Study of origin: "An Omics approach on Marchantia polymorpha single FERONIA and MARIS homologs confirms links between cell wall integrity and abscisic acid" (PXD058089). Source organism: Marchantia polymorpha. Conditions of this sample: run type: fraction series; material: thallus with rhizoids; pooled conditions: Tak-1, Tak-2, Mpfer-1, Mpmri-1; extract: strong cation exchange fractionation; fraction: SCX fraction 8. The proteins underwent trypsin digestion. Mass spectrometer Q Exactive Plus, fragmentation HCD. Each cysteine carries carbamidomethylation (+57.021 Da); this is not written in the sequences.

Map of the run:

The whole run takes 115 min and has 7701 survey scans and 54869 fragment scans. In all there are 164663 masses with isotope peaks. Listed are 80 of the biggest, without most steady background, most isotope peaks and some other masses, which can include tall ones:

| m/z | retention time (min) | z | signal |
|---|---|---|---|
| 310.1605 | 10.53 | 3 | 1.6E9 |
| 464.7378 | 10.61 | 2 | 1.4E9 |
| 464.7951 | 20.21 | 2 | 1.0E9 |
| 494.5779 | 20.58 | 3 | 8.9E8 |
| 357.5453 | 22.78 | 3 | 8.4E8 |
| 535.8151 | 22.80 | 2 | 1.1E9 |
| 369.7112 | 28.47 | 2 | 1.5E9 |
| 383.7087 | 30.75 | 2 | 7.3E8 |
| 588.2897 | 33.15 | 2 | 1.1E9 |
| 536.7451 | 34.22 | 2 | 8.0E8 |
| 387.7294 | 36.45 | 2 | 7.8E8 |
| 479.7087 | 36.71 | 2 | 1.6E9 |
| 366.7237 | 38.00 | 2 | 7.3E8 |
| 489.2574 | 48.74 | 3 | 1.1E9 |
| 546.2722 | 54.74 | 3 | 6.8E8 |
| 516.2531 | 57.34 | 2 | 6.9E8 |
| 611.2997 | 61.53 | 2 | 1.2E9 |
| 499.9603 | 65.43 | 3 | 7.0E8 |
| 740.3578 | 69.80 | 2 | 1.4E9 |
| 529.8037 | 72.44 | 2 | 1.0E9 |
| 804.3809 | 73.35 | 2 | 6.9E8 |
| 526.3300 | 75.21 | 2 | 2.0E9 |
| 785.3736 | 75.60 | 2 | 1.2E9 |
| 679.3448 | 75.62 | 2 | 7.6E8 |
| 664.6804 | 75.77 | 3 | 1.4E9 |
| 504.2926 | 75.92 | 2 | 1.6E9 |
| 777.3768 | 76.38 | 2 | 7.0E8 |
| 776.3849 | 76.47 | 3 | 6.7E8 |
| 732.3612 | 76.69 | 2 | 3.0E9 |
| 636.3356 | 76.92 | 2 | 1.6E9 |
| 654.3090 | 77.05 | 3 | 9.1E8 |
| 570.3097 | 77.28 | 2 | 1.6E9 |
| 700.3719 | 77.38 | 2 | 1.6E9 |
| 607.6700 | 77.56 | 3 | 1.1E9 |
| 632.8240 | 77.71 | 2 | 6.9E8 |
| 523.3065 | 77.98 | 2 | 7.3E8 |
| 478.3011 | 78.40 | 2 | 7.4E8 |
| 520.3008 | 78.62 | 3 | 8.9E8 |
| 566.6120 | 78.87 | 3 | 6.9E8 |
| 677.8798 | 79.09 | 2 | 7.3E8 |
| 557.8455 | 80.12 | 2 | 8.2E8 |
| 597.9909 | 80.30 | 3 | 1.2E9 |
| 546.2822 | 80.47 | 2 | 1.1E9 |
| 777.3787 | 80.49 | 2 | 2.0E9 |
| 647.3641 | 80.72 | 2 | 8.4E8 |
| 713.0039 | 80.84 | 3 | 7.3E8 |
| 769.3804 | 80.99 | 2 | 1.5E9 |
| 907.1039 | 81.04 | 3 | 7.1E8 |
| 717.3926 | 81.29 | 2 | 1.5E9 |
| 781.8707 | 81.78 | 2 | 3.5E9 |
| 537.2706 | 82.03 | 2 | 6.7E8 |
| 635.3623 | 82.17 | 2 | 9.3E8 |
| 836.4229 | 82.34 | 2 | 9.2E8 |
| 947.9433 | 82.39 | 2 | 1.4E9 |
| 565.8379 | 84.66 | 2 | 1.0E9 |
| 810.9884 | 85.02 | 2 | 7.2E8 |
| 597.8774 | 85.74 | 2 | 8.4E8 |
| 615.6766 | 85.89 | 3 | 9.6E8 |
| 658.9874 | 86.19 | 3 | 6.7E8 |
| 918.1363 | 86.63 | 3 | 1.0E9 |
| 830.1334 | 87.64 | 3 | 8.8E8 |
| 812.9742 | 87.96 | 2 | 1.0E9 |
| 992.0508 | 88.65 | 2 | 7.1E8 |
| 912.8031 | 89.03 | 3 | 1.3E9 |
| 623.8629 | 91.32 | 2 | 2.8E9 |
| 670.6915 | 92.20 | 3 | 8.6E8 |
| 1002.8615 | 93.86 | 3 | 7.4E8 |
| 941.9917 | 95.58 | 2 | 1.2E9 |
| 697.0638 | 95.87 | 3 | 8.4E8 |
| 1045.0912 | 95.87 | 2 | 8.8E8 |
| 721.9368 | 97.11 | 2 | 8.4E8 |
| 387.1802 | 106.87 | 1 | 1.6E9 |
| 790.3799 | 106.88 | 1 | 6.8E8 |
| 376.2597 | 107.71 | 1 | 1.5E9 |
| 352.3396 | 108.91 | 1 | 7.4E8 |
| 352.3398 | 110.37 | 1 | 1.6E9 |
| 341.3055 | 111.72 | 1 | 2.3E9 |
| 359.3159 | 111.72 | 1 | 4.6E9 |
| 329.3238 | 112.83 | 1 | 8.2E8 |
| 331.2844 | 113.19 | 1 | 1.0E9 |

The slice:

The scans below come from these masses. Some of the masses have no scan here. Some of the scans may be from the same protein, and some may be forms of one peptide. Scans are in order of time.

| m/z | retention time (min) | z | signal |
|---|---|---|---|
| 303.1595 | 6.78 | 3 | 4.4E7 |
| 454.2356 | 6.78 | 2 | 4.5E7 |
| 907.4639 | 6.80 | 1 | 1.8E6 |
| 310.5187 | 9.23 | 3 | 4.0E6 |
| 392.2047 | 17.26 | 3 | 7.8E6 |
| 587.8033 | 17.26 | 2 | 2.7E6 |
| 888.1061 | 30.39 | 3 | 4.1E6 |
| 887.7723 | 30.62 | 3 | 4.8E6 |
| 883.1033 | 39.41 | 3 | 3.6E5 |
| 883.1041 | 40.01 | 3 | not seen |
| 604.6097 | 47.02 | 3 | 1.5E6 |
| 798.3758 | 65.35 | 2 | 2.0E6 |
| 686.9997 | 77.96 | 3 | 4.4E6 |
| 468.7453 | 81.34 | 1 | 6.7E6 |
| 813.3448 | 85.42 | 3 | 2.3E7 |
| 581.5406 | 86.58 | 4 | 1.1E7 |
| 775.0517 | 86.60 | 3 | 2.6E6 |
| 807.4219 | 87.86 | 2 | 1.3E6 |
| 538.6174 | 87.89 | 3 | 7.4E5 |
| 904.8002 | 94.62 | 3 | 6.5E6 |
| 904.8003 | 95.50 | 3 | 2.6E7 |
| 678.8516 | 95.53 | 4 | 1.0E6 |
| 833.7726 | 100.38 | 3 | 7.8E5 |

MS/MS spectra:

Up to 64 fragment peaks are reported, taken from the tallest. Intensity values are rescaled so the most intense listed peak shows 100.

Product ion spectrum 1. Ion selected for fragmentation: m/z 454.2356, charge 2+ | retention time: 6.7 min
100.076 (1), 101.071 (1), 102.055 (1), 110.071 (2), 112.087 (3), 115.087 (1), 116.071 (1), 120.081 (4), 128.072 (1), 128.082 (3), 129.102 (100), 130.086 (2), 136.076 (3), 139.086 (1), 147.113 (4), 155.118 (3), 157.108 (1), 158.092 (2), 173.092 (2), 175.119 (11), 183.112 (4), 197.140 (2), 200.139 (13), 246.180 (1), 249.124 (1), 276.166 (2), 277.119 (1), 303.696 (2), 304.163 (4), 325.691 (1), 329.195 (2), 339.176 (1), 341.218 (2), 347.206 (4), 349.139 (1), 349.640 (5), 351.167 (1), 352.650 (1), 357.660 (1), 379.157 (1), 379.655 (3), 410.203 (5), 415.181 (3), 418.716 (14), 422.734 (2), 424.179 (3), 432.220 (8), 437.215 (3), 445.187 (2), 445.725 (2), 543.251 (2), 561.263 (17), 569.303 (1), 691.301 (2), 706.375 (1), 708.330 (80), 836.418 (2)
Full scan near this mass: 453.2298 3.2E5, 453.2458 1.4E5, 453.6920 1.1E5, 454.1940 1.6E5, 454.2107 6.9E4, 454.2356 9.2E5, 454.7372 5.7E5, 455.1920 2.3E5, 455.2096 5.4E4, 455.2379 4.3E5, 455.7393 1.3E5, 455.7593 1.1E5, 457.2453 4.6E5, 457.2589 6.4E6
Possible peptides: {"AKFEQER": "99%"}
Peak assignments: y5 at 708.330, y4 at 561.263, y6²⁺ at 418.716, b2 at 200.139, y1 at 175.119, y3 at 432.220, y6-NH3²⁺ at 410.203, b3 at 347.206, y2 at 304.163, immonium F at 120.081, b2-NH3 at 183.112, immonium R-NH3 at 112.087, y1-NH3 at 158.092, y6 at 836.418, y4-H2O at 543.251, parent-NH3²⁺ at 445.725, b3-H2O at 329.195, y5-NH3 at 691.301, immonium Q at 101.071, immonium E at 102.055, internal-FE at 277.119, y1-H2O at 157.108, internal-FE-CO at 249.124

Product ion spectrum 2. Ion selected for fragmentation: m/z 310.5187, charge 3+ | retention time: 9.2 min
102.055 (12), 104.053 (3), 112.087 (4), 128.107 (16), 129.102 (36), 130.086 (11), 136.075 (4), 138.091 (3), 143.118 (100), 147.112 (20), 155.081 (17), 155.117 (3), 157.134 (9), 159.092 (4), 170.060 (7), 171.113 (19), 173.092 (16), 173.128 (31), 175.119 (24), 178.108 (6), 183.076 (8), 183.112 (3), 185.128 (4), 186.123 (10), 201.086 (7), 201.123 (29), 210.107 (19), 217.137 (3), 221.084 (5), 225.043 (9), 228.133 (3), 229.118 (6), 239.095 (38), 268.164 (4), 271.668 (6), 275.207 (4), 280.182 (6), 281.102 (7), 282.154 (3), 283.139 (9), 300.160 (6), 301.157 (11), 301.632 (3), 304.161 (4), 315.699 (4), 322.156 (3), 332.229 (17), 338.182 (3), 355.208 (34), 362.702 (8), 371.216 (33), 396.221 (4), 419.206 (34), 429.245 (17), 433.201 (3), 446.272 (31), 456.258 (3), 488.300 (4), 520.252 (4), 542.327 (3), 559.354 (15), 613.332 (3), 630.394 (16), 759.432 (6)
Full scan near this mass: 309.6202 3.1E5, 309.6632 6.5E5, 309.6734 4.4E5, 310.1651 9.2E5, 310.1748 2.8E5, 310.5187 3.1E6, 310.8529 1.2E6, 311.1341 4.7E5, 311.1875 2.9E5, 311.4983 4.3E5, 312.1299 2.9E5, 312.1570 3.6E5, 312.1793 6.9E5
Possible peptides: {"AVEALNGKK": "99%"}
Peak assignments: a2 at 143.118, y1-H2O at 129.102, y7-H2O²⁺ at 371.216, y4 at 446.272, y1 at 147.112, b2 at 171.113, y4-NH3 at 429.245, y3 at 332.229, y6 at 630.394, y5 at 559.354, immonium E at 102.055, y1-NH3 at 130.086, y5²⁺ at 280.182, y7 at 759.432, y5-NH3²⁺ at 271.668, y6²⁺ at 315.699, y2 at 275.207, y5-NH3 at 542.327

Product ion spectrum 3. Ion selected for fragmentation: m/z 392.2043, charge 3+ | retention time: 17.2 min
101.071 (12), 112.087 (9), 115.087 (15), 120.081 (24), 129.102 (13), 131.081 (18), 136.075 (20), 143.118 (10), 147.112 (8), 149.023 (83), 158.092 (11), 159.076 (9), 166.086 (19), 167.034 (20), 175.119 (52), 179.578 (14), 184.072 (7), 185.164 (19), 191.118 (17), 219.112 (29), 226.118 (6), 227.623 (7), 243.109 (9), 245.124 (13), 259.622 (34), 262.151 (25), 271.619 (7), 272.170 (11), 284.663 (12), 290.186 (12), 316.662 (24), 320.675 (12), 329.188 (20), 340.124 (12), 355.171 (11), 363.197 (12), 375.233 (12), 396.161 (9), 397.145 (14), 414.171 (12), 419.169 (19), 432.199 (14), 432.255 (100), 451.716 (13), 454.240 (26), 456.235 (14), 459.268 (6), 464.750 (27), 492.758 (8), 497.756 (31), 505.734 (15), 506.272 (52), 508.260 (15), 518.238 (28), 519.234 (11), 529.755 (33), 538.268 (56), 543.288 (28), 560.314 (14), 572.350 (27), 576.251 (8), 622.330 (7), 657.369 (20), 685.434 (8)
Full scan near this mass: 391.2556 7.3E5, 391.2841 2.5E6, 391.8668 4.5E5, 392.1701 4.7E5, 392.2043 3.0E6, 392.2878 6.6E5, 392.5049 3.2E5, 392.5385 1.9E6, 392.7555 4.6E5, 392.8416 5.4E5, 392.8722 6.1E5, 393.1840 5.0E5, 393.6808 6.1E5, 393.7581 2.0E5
Possible peptides: {"VM(+15.99)RDPQGLSR": "99%"}
Peak assignments: y4 at 432.255, y9²⁺ at 538.268, y1 at 175.119, y9-CH4SO²⁺ at 506.272, b4²⁺ at 259.622, y9-NH3²⁺ at 529.755, b4 at 518.238, y5-NH3 at 543.288, y8²⁺ at 464.750, b4-CH4SO at 454.240, y2 at 262.151, y6 at 657.369, y6²⁺ at 329.188, internal-M(+15.99)RD at 419.169, y5 at 560.314, y8-NH3²⁺ at 456.235, y2-NH3 at 245.124, y6-NH3²⁺ at 320.675, y3 at 375.233, immonium Q at 101.071, y1-NH3 at 158.092, immonium R-NH3 at 112.087, internal-PQ at 226.118

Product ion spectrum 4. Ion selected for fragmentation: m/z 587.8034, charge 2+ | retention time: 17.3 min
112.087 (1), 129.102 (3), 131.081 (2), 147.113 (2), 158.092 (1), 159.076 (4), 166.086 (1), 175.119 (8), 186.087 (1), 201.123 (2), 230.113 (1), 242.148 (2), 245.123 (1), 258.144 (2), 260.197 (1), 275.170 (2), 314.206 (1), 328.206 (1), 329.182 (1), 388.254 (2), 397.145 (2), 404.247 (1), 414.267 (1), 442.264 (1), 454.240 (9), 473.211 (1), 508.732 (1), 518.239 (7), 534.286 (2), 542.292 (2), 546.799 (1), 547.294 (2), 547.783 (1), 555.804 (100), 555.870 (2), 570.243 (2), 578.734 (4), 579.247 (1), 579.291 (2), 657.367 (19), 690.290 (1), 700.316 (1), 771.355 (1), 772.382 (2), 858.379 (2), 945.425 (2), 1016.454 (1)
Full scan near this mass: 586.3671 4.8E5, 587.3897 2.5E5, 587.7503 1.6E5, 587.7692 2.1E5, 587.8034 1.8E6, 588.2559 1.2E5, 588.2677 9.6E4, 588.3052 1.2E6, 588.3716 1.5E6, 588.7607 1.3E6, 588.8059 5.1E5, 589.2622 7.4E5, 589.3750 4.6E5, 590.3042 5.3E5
The same neutral mass as scan 3, in a different charge state and at about the same time. The peaks in common include that scan's b4, y1, y6 and y6²⁺.
Possible peptides: {"VM(+15.99)RDPQGLSR": "90%"}
Peak assignments: parent-CH4SO²⁺ at 555.804, y6 at 657.367, b4-CH4SO at 454.240, y1 at 175.119, b4 at 518.239, parent-NH3²⁺ at 579.291, y6²⁺ at 329.182, y1-NH3 at 158.092, y2-NH3 at 245.123, immonium R-NH3 at 112.087

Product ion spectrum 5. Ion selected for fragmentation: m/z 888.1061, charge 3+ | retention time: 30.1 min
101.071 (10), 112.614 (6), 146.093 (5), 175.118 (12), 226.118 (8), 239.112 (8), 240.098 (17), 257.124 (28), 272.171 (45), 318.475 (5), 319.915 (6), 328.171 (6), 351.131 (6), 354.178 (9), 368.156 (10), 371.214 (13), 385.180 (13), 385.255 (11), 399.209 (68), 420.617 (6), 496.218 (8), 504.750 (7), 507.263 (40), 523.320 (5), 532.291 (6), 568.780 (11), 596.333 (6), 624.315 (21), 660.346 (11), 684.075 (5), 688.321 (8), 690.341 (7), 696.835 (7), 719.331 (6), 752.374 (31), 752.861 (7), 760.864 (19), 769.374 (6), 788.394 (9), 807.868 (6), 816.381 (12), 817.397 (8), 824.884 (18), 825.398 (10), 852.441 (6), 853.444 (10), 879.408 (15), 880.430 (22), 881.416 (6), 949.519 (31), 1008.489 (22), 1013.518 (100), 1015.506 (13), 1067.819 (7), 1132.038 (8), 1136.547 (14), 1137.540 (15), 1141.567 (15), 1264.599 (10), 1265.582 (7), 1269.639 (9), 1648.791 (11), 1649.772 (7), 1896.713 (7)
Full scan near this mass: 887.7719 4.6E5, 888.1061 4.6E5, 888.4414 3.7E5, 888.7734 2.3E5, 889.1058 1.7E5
Possible peptides: {"RGGGAPQQQQQQQQQPQQQM(+15.99)LPR selected as M+1": "99%"}
Peak assignments: y8 at 1013.518, b5 at 399.209, y2 at 272.171, y8²⁺ at 507.263, b8 at 752.374, y8-CH4SO at 949.519, internal-QQ at 257.124, b10 at 1008.489, b9 at 880.430, b7 at 624.315, b14²⁺ at 760.864, b15²⁺ at 824.884, b11 13C at 1137.540, y9 at 1141.567, b11 at 1136.547, internal-QQQ at 385.180, a5 at 371.214, b15-NH3²⁺ at 816.381, y1 at 175.118, b11²⁺ at 568.780, y3 at 385.255, y5 at 660.346, b15 at 1648.791, immonium Q at 101.071, b12 at 1264.599, a9 13C at 853.444, y6 at 788.394, internal-PQQ at 354.178, y10 at 1269.639, b13-NH3²⁺ at 688.321, internal-PQ at 226.118, y18²⁺ at 1132.038, b13²⁺ at 696.835, b10²⁺ at 504.750, a9 at 852.441, y4 at 532.291, b4 at 328.171

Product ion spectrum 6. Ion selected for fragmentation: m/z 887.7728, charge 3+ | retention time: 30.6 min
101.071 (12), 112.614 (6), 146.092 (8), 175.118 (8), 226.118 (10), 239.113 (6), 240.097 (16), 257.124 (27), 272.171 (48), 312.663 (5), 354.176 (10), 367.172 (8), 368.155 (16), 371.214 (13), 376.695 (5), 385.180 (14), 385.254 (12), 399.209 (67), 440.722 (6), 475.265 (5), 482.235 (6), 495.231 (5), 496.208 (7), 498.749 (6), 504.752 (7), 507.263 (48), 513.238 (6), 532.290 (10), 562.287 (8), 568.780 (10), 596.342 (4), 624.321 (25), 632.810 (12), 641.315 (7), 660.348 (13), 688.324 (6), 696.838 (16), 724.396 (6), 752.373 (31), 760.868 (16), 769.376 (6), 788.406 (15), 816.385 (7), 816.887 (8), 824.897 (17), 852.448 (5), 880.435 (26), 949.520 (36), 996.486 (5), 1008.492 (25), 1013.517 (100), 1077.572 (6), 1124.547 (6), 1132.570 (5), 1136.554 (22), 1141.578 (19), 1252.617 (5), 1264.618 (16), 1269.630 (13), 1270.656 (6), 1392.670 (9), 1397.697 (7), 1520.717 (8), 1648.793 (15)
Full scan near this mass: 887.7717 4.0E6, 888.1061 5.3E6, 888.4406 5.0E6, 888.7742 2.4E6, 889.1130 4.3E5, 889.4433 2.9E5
Possible peptides: {"RGGGAPQQQQQQQQQPQQQM(+15.99)LPR": "99%"}
Peak assignments: y8 at 1013.517, b5 at 399.209, y2 at 272.171, y8²⁺ at 507.263, y8-CH4SO at 949.520, b8 at 752.373, internal-QQ at 257.124, b9 at 880.435, b10 at 1008.492, b7 at 624.321, b11 at 1136.554, y9 at 1141.578, b15²⁺ at 824.897, b14²⁺ at 760.868, b12 at 1264.618, b13²⁺ at 696.838, y6 at 788.406, b15 at 1648.793, internal-QQQ at 385.180, a5 at 371.214, y10 at 1269.630, y5 at 660.348, immonium Q at 101.071, y3 at 385.254, b12²⁺ at 632.810, internal-PQ at 226.118, y4 at 532.290, b11²⁺ at 568.780, internal-PQQ at 354.176, b13 at 1392.670, b14 at 1520.717, b15-NH3²⁺ 13C at 816.887, y1 at 175.118, b15-NH3²⁺ at 816.385, b10²⁺ at 504.752, y11 at 1397.697, b13-NH3²⁺ at 688.324, y9-CH4SO at 1077.572, b9²⁺ at 440.722, internal-QQQQ at 513.238, internal-PQQQ at 482.235, y9-NH3 at 1124.547, y8-NH3²⁺ at 498.749, y10-NH3 at 1252.617, y8-NH3 at 996.486, a9 at 852.448, b7²⁺ at 312.663, b8²⁺ at 376.695, y8-CH4SO²⁺ at 475.265

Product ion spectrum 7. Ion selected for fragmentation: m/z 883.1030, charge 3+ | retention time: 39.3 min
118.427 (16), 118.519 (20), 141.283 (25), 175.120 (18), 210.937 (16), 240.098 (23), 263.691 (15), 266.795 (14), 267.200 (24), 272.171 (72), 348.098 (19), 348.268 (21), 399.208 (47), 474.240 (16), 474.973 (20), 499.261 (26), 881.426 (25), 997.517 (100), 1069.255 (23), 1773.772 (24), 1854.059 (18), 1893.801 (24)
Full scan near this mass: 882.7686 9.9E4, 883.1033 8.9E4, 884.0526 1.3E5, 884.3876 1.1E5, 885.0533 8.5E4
Possible peptides: {"RGGGAPQQQ(+0.98)QQQQQQPQQQMLPR selected as M+1": "20%", "RGGGAPQQ(+0.98)QQQQQQQPQQQMLPR selected as M+1": "15%", "RGGGAPQ(+0.98)QQQQQQQQPQQQMLPR selected as M+1": "15%"}
Peak assignments (top candidate): y8 at 997.517, y2 at 272.171, b5 at 399.208, y8²⁺ at 499.261, b9 at 881.426, y1 at 175.120

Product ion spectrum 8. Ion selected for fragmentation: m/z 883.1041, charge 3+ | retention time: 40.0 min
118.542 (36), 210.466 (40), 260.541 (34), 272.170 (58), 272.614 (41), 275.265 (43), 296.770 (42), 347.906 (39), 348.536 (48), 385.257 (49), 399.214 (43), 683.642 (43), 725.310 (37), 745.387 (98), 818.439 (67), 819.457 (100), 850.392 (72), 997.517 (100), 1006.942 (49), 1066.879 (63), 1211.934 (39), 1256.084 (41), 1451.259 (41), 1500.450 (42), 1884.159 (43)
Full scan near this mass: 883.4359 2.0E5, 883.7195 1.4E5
Possible peptides: {"RGGGAPQQQQQQ(+0.98)QQQPQQQMLPR selected as M+1": "10%", "RGGGAPQQQQQQQQQ(+0.98)PQQQMLPR selected as M+1": "10%", "RGGGAPQQQQQQQ(+0.98)QQPQQQMLPR selected as M+1": "5%", "RGGGAPQQQQQQQQ(+0.98)QPQQQMLPR selected as M+1": "5%"}
Peak assignments (top candidate): y8 at 997.517, y2 at 272.170, y3 at 385.257, b5 at 399.214

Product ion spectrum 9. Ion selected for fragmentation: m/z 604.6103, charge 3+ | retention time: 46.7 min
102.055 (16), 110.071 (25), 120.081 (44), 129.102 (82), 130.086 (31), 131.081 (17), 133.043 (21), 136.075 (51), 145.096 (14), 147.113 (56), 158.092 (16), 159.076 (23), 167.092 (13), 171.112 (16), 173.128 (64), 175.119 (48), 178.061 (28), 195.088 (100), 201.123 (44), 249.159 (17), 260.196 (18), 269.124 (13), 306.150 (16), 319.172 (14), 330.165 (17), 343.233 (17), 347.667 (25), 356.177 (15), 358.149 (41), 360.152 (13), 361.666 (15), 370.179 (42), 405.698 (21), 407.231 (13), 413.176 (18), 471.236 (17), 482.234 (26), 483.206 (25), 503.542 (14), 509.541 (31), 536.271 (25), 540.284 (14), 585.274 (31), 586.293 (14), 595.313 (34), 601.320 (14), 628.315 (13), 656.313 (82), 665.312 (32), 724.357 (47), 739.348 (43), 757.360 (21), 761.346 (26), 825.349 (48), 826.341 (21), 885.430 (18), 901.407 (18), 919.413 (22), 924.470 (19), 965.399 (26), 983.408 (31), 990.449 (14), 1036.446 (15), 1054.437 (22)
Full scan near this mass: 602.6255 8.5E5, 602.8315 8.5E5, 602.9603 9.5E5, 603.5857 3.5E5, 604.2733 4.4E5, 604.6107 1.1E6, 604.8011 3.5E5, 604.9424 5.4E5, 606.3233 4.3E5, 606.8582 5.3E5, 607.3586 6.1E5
Possible peptides: no confident match

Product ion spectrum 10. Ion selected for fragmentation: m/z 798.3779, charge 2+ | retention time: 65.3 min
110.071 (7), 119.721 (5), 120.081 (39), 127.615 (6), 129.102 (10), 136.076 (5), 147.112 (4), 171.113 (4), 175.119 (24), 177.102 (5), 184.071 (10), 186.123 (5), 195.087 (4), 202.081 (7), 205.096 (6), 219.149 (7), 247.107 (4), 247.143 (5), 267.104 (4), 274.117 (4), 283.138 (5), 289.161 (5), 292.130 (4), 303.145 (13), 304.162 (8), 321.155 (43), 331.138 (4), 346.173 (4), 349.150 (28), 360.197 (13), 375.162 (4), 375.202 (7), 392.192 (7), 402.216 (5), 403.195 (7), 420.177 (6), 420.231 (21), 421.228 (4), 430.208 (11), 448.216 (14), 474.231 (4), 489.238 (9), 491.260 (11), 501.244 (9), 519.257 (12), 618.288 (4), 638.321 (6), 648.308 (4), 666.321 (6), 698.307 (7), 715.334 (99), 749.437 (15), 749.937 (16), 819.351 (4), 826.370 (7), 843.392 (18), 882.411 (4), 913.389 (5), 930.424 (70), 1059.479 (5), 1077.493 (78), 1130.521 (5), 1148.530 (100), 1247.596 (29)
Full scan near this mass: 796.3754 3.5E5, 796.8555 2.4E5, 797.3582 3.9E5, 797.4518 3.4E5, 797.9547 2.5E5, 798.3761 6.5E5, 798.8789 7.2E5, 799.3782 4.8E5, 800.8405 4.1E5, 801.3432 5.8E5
Possible peptides: {"GSGFVAFSQPEEANR": "99%"}
Peak assignments: y10 at 1148.530, y6 at 715.334, y9 at 1077.493, y8 at 930.424, a4 at 321.155, immonium F at 120.081, y11 at 1247.596, b4 at 349.150, y1 at 175.119, y7 at 843.392, b5 at 448.216, y3 at 360.197, b6 at 519.257, a6 at 491.260, b5-H2O at 430.208, b3-H2O at 184.071, b6-H2O at 501.244, y4 at 489.238, internal-GFV at 304.162, internal-FV-CO at 219.149, y7-NH3 at 826.370, b3 at 202.081, internal-GFVA at 375.202, y6-NH3 at 698.307, internal-GF at 205.096, b7 at 666.321, internal-FV at 247.143, y8-NH3 at 913.389, y9-H2O at 1059.479, y2 at 289.161, internal-GF-CO at 177.102, y10-H2O at 1130.521, b7-H2O at 648.308, internal-SGF-H2O at 274.117, b4-H2O at 331.138, y5 at 618.288, internal-SGF at 292.130, internal-VA at 171.113

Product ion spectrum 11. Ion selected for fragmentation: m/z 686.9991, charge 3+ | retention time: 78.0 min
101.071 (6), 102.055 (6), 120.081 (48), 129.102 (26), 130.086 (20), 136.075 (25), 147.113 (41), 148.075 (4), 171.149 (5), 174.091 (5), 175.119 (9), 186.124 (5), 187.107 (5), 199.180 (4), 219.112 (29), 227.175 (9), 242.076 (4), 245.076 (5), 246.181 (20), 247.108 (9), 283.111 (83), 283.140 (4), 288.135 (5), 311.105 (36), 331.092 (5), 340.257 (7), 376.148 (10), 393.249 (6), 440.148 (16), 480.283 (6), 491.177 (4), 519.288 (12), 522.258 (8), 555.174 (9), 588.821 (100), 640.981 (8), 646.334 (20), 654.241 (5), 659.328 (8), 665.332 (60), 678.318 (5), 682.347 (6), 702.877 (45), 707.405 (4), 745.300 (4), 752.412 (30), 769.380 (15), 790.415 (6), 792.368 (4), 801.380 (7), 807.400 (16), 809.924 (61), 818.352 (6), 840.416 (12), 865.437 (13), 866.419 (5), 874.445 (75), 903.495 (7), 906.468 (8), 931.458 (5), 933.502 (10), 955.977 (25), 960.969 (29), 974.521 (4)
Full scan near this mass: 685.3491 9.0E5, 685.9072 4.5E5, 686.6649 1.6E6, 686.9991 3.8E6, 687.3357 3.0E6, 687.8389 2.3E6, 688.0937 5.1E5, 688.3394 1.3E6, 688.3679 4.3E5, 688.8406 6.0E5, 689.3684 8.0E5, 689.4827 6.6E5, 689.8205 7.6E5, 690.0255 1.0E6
Possible peptides: no peptide assigned

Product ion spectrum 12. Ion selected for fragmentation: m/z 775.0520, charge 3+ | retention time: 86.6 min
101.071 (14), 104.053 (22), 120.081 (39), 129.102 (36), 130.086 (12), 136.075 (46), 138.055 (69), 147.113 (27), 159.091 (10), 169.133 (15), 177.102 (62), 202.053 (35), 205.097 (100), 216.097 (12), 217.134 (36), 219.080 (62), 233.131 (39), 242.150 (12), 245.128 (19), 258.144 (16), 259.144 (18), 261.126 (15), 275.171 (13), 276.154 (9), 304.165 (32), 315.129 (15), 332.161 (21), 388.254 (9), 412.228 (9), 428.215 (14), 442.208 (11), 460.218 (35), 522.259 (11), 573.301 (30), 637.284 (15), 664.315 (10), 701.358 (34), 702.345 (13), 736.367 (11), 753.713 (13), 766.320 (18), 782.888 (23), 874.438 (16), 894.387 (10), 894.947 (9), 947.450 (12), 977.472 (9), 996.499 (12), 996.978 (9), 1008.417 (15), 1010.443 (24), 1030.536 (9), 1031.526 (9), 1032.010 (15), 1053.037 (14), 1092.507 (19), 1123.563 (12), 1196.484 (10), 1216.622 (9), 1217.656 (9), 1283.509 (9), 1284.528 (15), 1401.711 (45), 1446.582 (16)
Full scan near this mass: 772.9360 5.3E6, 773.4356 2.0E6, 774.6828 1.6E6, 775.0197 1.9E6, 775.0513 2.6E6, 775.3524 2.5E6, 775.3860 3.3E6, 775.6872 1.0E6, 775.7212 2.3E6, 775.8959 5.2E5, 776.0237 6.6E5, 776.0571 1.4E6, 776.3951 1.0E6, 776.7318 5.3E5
Possible peptides: {"AM(+15.99)LGEQLYPLVDALEHDHAGK": "99%"}
Peak assignments: b2 at 219.080, immonium Y at 136.075, y13 at 1401.711, y1-H2O at 129.102, y13²⁺ at 701.358, a3 at 304.165, y1 at 147.113, y14²⁺ at 782.888, immonium M at 104.053, b3 at 332.161, y10 at 1092.507, y3-NH3 at 258.144, internal-GEQ at 315.129, immonium Q at 101.071, internal-LGEQ at 428.215, y19²⁺ at 1053.037, y3 at 275.171, parent-CH4SO³⁺ at 753.713, y1-NH3 at 130.086, b17-H2O²⁺ at 947.450, y18²⁺ at 996.499, y6 at 664.315, y4 at 412.228, y16-NH3²⁺ at 894.947, y9 at 977.472

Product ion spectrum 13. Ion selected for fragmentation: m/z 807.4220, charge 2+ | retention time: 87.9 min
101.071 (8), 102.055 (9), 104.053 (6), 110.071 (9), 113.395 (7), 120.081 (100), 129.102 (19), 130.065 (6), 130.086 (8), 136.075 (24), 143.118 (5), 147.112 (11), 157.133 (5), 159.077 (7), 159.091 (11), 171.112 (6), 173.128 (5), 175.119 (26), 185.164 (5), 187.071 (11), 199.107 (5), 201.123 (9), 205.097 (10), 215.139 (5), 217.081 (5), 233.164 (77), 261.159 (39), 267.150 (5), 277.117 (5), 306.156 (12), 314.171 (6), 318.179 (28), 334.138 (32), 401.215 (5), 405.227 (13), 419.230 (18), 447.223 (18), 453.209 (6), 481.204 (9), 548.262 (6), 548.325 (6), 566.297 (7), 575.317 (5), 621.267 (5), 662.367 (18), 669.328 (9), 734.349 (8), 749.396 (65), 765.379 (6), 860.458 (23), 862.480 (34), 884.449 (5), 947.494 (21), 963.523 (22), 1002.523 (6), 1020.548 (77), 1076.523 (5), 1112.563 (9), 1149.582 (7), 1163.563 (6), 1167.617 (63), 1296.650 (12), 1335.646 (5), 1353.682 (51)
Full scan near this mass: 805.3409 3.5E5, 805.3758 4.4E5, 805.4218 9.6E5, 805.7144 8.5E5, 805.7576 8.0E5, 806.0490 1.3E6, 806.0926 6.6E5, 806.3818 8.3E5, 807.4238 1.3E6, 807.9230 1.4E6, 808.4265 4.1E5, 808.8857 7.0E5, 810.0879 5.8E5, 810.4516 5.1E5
Possible peptides: {"IFGEFGTISSAVVMR": "99%"}
Peak assignments: immonium F at 120.081, a2 at 233.164, y10 at 1020.548, y7 at 749.396, y11 at 1167.617, y13 at 1353.682, b2 at 261.159, y8 at 862.480, internal-FGE at 334.138, b3 at 318.179, y1 at 175.119, y9 at 963.523, a4 at 419.230, y6 at 662.367, b4 at 447.223, y3 at 405.227, y12 at 1296.650, y2 at 306.156, internal-GE at 187.071, internal-FG at 205.097, internal-FGEF at 481.204, immonium E at 102.055, internal-IS at 201.123, b7-H2O at 734.349, internal-GT at 159.077, immonium M at 104.053, internal-AV at 171.112, internal-TI at 215.139, internal-EF at 277.117, internal-IS-CO at 173.128, internal-AV-CO at 143.118

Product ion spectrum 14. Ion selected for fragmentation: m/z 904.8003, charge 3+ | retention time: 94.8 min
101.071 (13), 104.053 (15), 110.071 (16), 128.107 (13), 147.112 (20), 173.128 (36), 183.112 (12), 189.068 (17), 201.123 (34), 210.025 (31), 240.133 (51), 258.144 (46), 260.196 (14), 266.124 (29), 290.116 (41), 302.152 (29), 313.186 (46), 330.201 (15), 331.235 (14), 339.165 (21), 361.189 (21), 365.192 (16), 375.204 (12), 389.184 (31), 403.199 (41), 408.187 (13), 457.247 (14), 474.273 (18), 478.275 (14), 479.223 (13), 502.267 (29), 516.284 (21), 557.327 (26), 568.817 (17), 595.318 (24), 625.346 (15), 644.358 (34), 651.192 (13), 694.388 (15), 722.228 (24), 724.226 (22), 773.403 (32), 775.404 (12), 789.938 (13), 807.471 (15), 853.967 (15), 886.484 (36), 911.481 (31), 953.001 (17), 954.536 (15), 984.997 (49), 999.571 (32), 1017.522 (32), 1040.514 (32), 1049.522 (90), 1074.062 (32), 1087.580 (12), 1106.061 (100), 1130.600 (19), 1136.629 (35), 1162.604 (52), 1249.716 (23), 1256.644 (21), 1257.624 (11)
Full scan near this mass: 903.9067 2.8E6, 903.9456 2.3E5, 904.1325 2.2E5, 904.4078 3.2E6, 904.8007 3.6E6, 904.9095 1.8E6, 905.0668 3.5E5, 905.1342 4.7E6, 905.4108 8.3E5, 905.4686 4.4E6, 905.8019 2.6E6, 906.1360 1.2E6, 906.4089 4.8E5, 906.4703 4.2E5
Possible peptides: {"VTGMLLEM(+15.99)DQTEVLHLIESPEALK": "99%"}
Peak assignments: y19²⁺ at 1106.061, y18²⁺ at 1049.522, y20²⁺ at 1162.604, b3-H2O at 240.133, y17²⁺ at 984.997, b3 at 258.144, internal-TGML at 403.199, internal-TGM at 290.116, y8 at 886.484, a2 at 173.128, y10 at 1136.629, y6 at 644.358, b2 at 201.123, y18-CH4SO²⁺ at 1017.522, y18-H2O²⁺ at 1040.514, y9 at 999.571, y19-CH4SO²⁺ at 1074.062, y7 at 773.403, y16²⁺ at 911.481, b4 at 389.184, internal-GML at 302.152, b5 at 502.267, y5 at 557.327, y11 at 1249.716, y22²⁺ at 1256.644, a4 at 361.189, y1 at 147.112, y20-CH4SO²⁺ at 1130.600, a5 at 474.273, internal-GM at 189.068, y17-CH4SO²⁺ at 953.001, y10²⁺ at 568.817, immonium H at 110.071, y15²⁺ at 853.967, immonium M at 104.053, y2 at 260.196, y3 at 331.235, y14²⁺ at 789.938, immonium Q at 101.071, b2-H2O at 183.112

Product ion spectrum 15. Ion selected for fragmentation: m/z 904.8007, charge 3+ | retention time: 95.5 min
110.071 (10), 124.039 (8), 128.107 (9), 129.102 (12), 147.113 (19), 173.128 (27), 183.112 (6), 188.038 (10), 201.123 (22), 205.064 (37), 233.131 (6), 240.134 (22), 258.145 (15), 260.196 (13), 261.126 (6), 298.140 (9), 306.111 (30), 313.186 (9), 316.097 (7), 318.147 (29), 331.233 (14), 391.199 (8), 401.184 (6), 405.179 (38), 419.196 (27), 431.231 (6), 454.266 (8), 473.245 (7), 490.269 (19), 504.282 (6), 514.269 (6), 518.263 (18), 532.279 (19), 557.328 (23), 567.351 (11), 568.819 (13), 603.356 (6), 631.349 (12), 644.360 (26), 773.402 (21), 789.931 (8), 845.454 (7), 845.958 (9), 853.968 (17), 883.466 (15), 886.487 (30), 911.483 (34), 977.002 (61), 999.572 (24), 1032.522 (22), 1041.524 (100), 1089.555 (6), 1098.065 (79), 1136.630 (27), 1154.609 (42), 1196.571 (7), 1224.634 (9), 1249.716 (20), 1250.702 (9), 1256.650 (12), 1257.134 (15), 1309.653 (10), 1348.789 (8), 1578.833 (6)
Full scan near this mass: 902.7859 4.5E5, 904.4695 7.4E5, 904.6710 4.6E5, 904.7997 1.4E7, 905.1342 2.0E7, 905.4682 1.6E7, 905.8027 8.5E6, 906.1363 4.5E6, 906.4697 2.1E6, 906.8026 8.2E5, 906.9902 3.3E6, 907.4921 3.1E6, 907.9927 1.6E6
Same precursor as scan 14. A modification may sit on another residue here, which would move the fragments between the two sites. Recurring here: that scan's y7, y8, y9, y10, y10²⁺, y11, y15²⁺ and y16²⁺.
Possible peptides: {"VTGM(+15.99)LLEMDQTEVLHLIESPEALK": "99%"}
Peak assignments: y18²⁺ at 1041.524, y19²⁺ at 1098.065, y17²⁺ at 977.002, y20²⁺ at 1154.609, b4 at 405.179, internal-GM(+15.99) at 205.064, y16²⁺ at 911.483, y8 at 886.487, internal-TGM(+15.99) at 306.111, internal-GM(+15.99)L at 318.147, y10 at 1136.630, internal-TGM(+15.99)L at 419.196, a2 at 173.128, y6 at 644.360, y9 at 999.572, y5 at 557.328, b3-H2O at 240.134, y18-H2O²⁺ at 1032.522, b2 at 201.123, y7 at 773.402, y11 at 1249.716, y1 at 147.113, a5 at 490.269, b5 at 518.263, y15²⁺ at 853.968, b3 at 258.145, parent-CH4SO³⁺ at 883.466, y3 at 331.233, y10²⁺ at 568.819, y2 at 260.196, b6 at 631.349, y1-H2O at 129.102, b6-CH4SO at 567.351, immonium H at 110.071, y15-NH3²⁺ 13C at 845.958, internal-PEA at 298.140, y12 at 1348.789, b5-CH4SO at 454.266, y15-NH3²⁺ at 845.454, a6 at 603.356, internal-GM(+15.99)LL at 431.231, internal-M(+15.99)L at 261.126, b2-H2O at 183.112, y19-NH3²⁺ at 1089.555, internal-M(+15.99)L-CO at 233.131

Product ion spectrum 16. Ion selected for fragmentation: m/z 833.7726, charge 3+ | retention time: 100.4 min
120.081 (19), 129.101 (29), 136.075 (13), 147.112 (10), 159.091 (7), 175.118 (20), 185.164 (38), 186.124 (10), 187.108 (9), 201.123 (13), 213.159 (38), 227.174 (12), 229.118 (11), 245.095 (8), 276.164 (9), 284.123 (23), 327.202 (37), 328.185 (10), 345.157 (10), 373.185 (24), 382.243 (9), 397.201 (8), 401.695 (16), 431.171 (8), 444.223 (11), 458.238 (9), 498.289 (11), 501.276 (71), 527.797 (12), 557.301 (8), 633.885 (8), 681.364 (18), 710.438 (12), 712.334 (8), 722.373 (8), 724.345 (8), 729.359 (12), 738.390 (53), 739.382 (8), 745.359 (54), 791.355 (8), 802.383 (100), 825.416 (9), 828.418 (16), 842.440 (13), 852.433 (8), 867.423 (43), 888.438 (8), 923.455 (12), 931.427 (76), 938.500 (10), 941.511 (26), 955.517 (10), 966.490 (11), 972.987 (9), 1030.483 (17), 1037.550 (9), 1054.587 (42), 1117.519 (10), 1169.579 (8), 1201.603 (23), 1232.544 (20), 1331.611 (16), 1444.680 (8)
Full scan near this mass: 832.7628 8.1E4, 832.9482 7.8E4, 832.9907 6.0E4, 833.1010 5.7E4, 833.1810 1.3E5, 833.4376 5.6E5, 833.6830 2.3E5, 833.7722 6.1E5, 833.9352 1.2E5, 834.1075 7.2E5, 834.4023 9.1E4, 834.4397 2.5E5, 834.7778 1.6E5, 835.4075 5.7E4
Possible peptides: {"VLNMVDGVLLLVDSVEGPM(+15.99)PQTR selected as M+1": "95%"}
Peak assignments: y7 at 802.383, y8 at 931.427, y4 at 501.276, y6 at 745.359, y8-CH4SO at 867.423, b10 at 1054.587, a2 at 185.164, b2 at 213.159, b3 at 327.202, b9 at 941.511, y6²⁺ at 373.185, internal-EGP at 284.123, y11 at 1232.544, y1 at 175.118, y6-CH4SO at 681.364, y9 at 1030.483, y12 at 1331.611, b8 at 828.418, y7²⁺ at 401.695, internal-VE-CO at 201.123, b7 at 729.359, internal-LL at 227.174, internal-VE at 229.118, y9-CH4SO at 966.490, internal-LVD at 328.185, y10 at 1117.519, internal-NMV at 345.157, internal-SV at 187.108, b10-NH3 at 1037.550, y2 at 276.164, b4 at 458.238, y13 at 1444.680, internal-PM(+15.99) at 245.095, b7-NH3 at 712.334, b5 at 557.301, internal-DSVE at 431.171

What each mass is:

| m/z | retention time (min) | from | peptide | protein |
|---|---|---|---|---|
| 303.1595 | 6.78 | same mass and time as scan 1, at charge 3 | AKFEQER | Polyadenylate-binding protein (A0A176VFN0) |
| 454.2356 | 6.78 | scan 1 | AKFEQER | Polyadenylate-binding protein (A0A176VFN0) |
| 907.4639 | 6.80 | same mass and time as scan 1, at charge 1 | AKFEQER | Polyadenylate-binding protein (A0A176VFN0) |
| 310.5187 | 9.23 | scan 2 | AVEALNGKK | Polyadenylate-binding protein (A0A176VFN0) |
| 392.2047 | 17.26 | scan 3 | VM(+15.99)RDPQGLSR | Polyadenylate-binding protein (A0A176VFN0) |
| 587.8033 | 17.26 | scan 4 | VM(+15.99)RDPQGLSR | Polyadenylate-binding protein (A0A176VFN0) |
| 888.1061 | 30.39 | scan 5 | RGGGAPQQQQQQQQQPQQQM(+15.99)LPR selected as M+1 | Polyadenylate-binding protein (A0A176VFN0) |
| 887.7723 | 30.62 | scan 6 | RGGGAPQQQQQQQQQPQQQM(+15.99)LPR | Polyadenylate-binding protein (A0A176VFN0) |
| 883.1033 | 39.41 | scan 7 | RGGGAPQQQ(+0.98)QQQQQQPQQQMLPR selected as M+1 (only a guess) | Polyadenylate-binding protein (A0A176VFN0), if the peptide is right |
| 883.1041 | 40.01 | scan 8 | RGGGAPQQQQQQ(+0.98)QQQPQQQMLPR selected as M+1 (only a guess) | Polyadenylate-binding protein (A0A176VFN0), if the peptide is right |
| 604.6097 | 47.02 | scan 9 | unassigned | - |
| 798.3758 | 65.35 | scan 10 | GSGFVAFSQPEEANR | Polyadenylate-binding protein (A0A176VFN0) |
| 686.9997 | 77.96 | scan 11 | unassigned | - |
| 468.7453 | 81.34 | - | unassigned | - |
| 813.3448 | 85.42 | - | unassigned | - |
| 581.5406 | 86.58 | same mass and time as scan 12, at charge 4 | AM(+15.99)LGEQLYPLVDALEHDHAGK | Polyadenylate-binding protein (A0A176VFN0) |
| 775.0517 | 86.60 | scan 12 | AM(+15.99)LGEQLYPLVDALEHDHAGK | Polyadenylate-binding protein (A0A176VFN0) |
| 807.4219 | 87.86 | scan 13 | IFGEFGTISSAVVMR | Polyadenylate-binding protein (A0A176VFN0) |
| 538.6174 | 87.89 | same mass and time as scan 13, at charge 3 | IFGEFGTISSAVVMR | Polyadenylate-binding protein (A0A176VFN0) |
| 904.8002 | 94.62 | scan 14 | VTGMLLEM(+15.99)DQTEVLHLIESPEALK | Polyadenylate-binding protein (A0A176VFN0) |
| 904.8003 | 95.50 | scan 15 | VTGM(+15.99)LLEMDQTEVLHLIESPEALK | Polyadenylate-binding protein (A0A176VFN0) |
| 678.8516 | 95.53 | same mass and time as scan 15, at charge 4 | VTGM(+15.99)LLEMDQTEVLHLIESPEALK | Polyadenylate-binding protein (A0A176VFN0) |
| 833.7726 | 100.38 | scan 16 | VLNMVDGVLLLVDSVEGPM(+15.99)PQTR selected as M+1 | Tr-type G domain-containing protein (A0A176VMC3) |

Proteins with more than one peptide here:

- Scans 1, 2, 3, 4, 5, 6, 10, 12, 13, 14 and 15: 8 peptides of Polyadenylate-binding protein (AXG93_2958s1340, A0A176VFN0). These scans cover residues 446-460, 483-491, 514-520, 561-585, 731-753 and 822-866 of its 900 residues. Scans 7 and 8 may belong here too.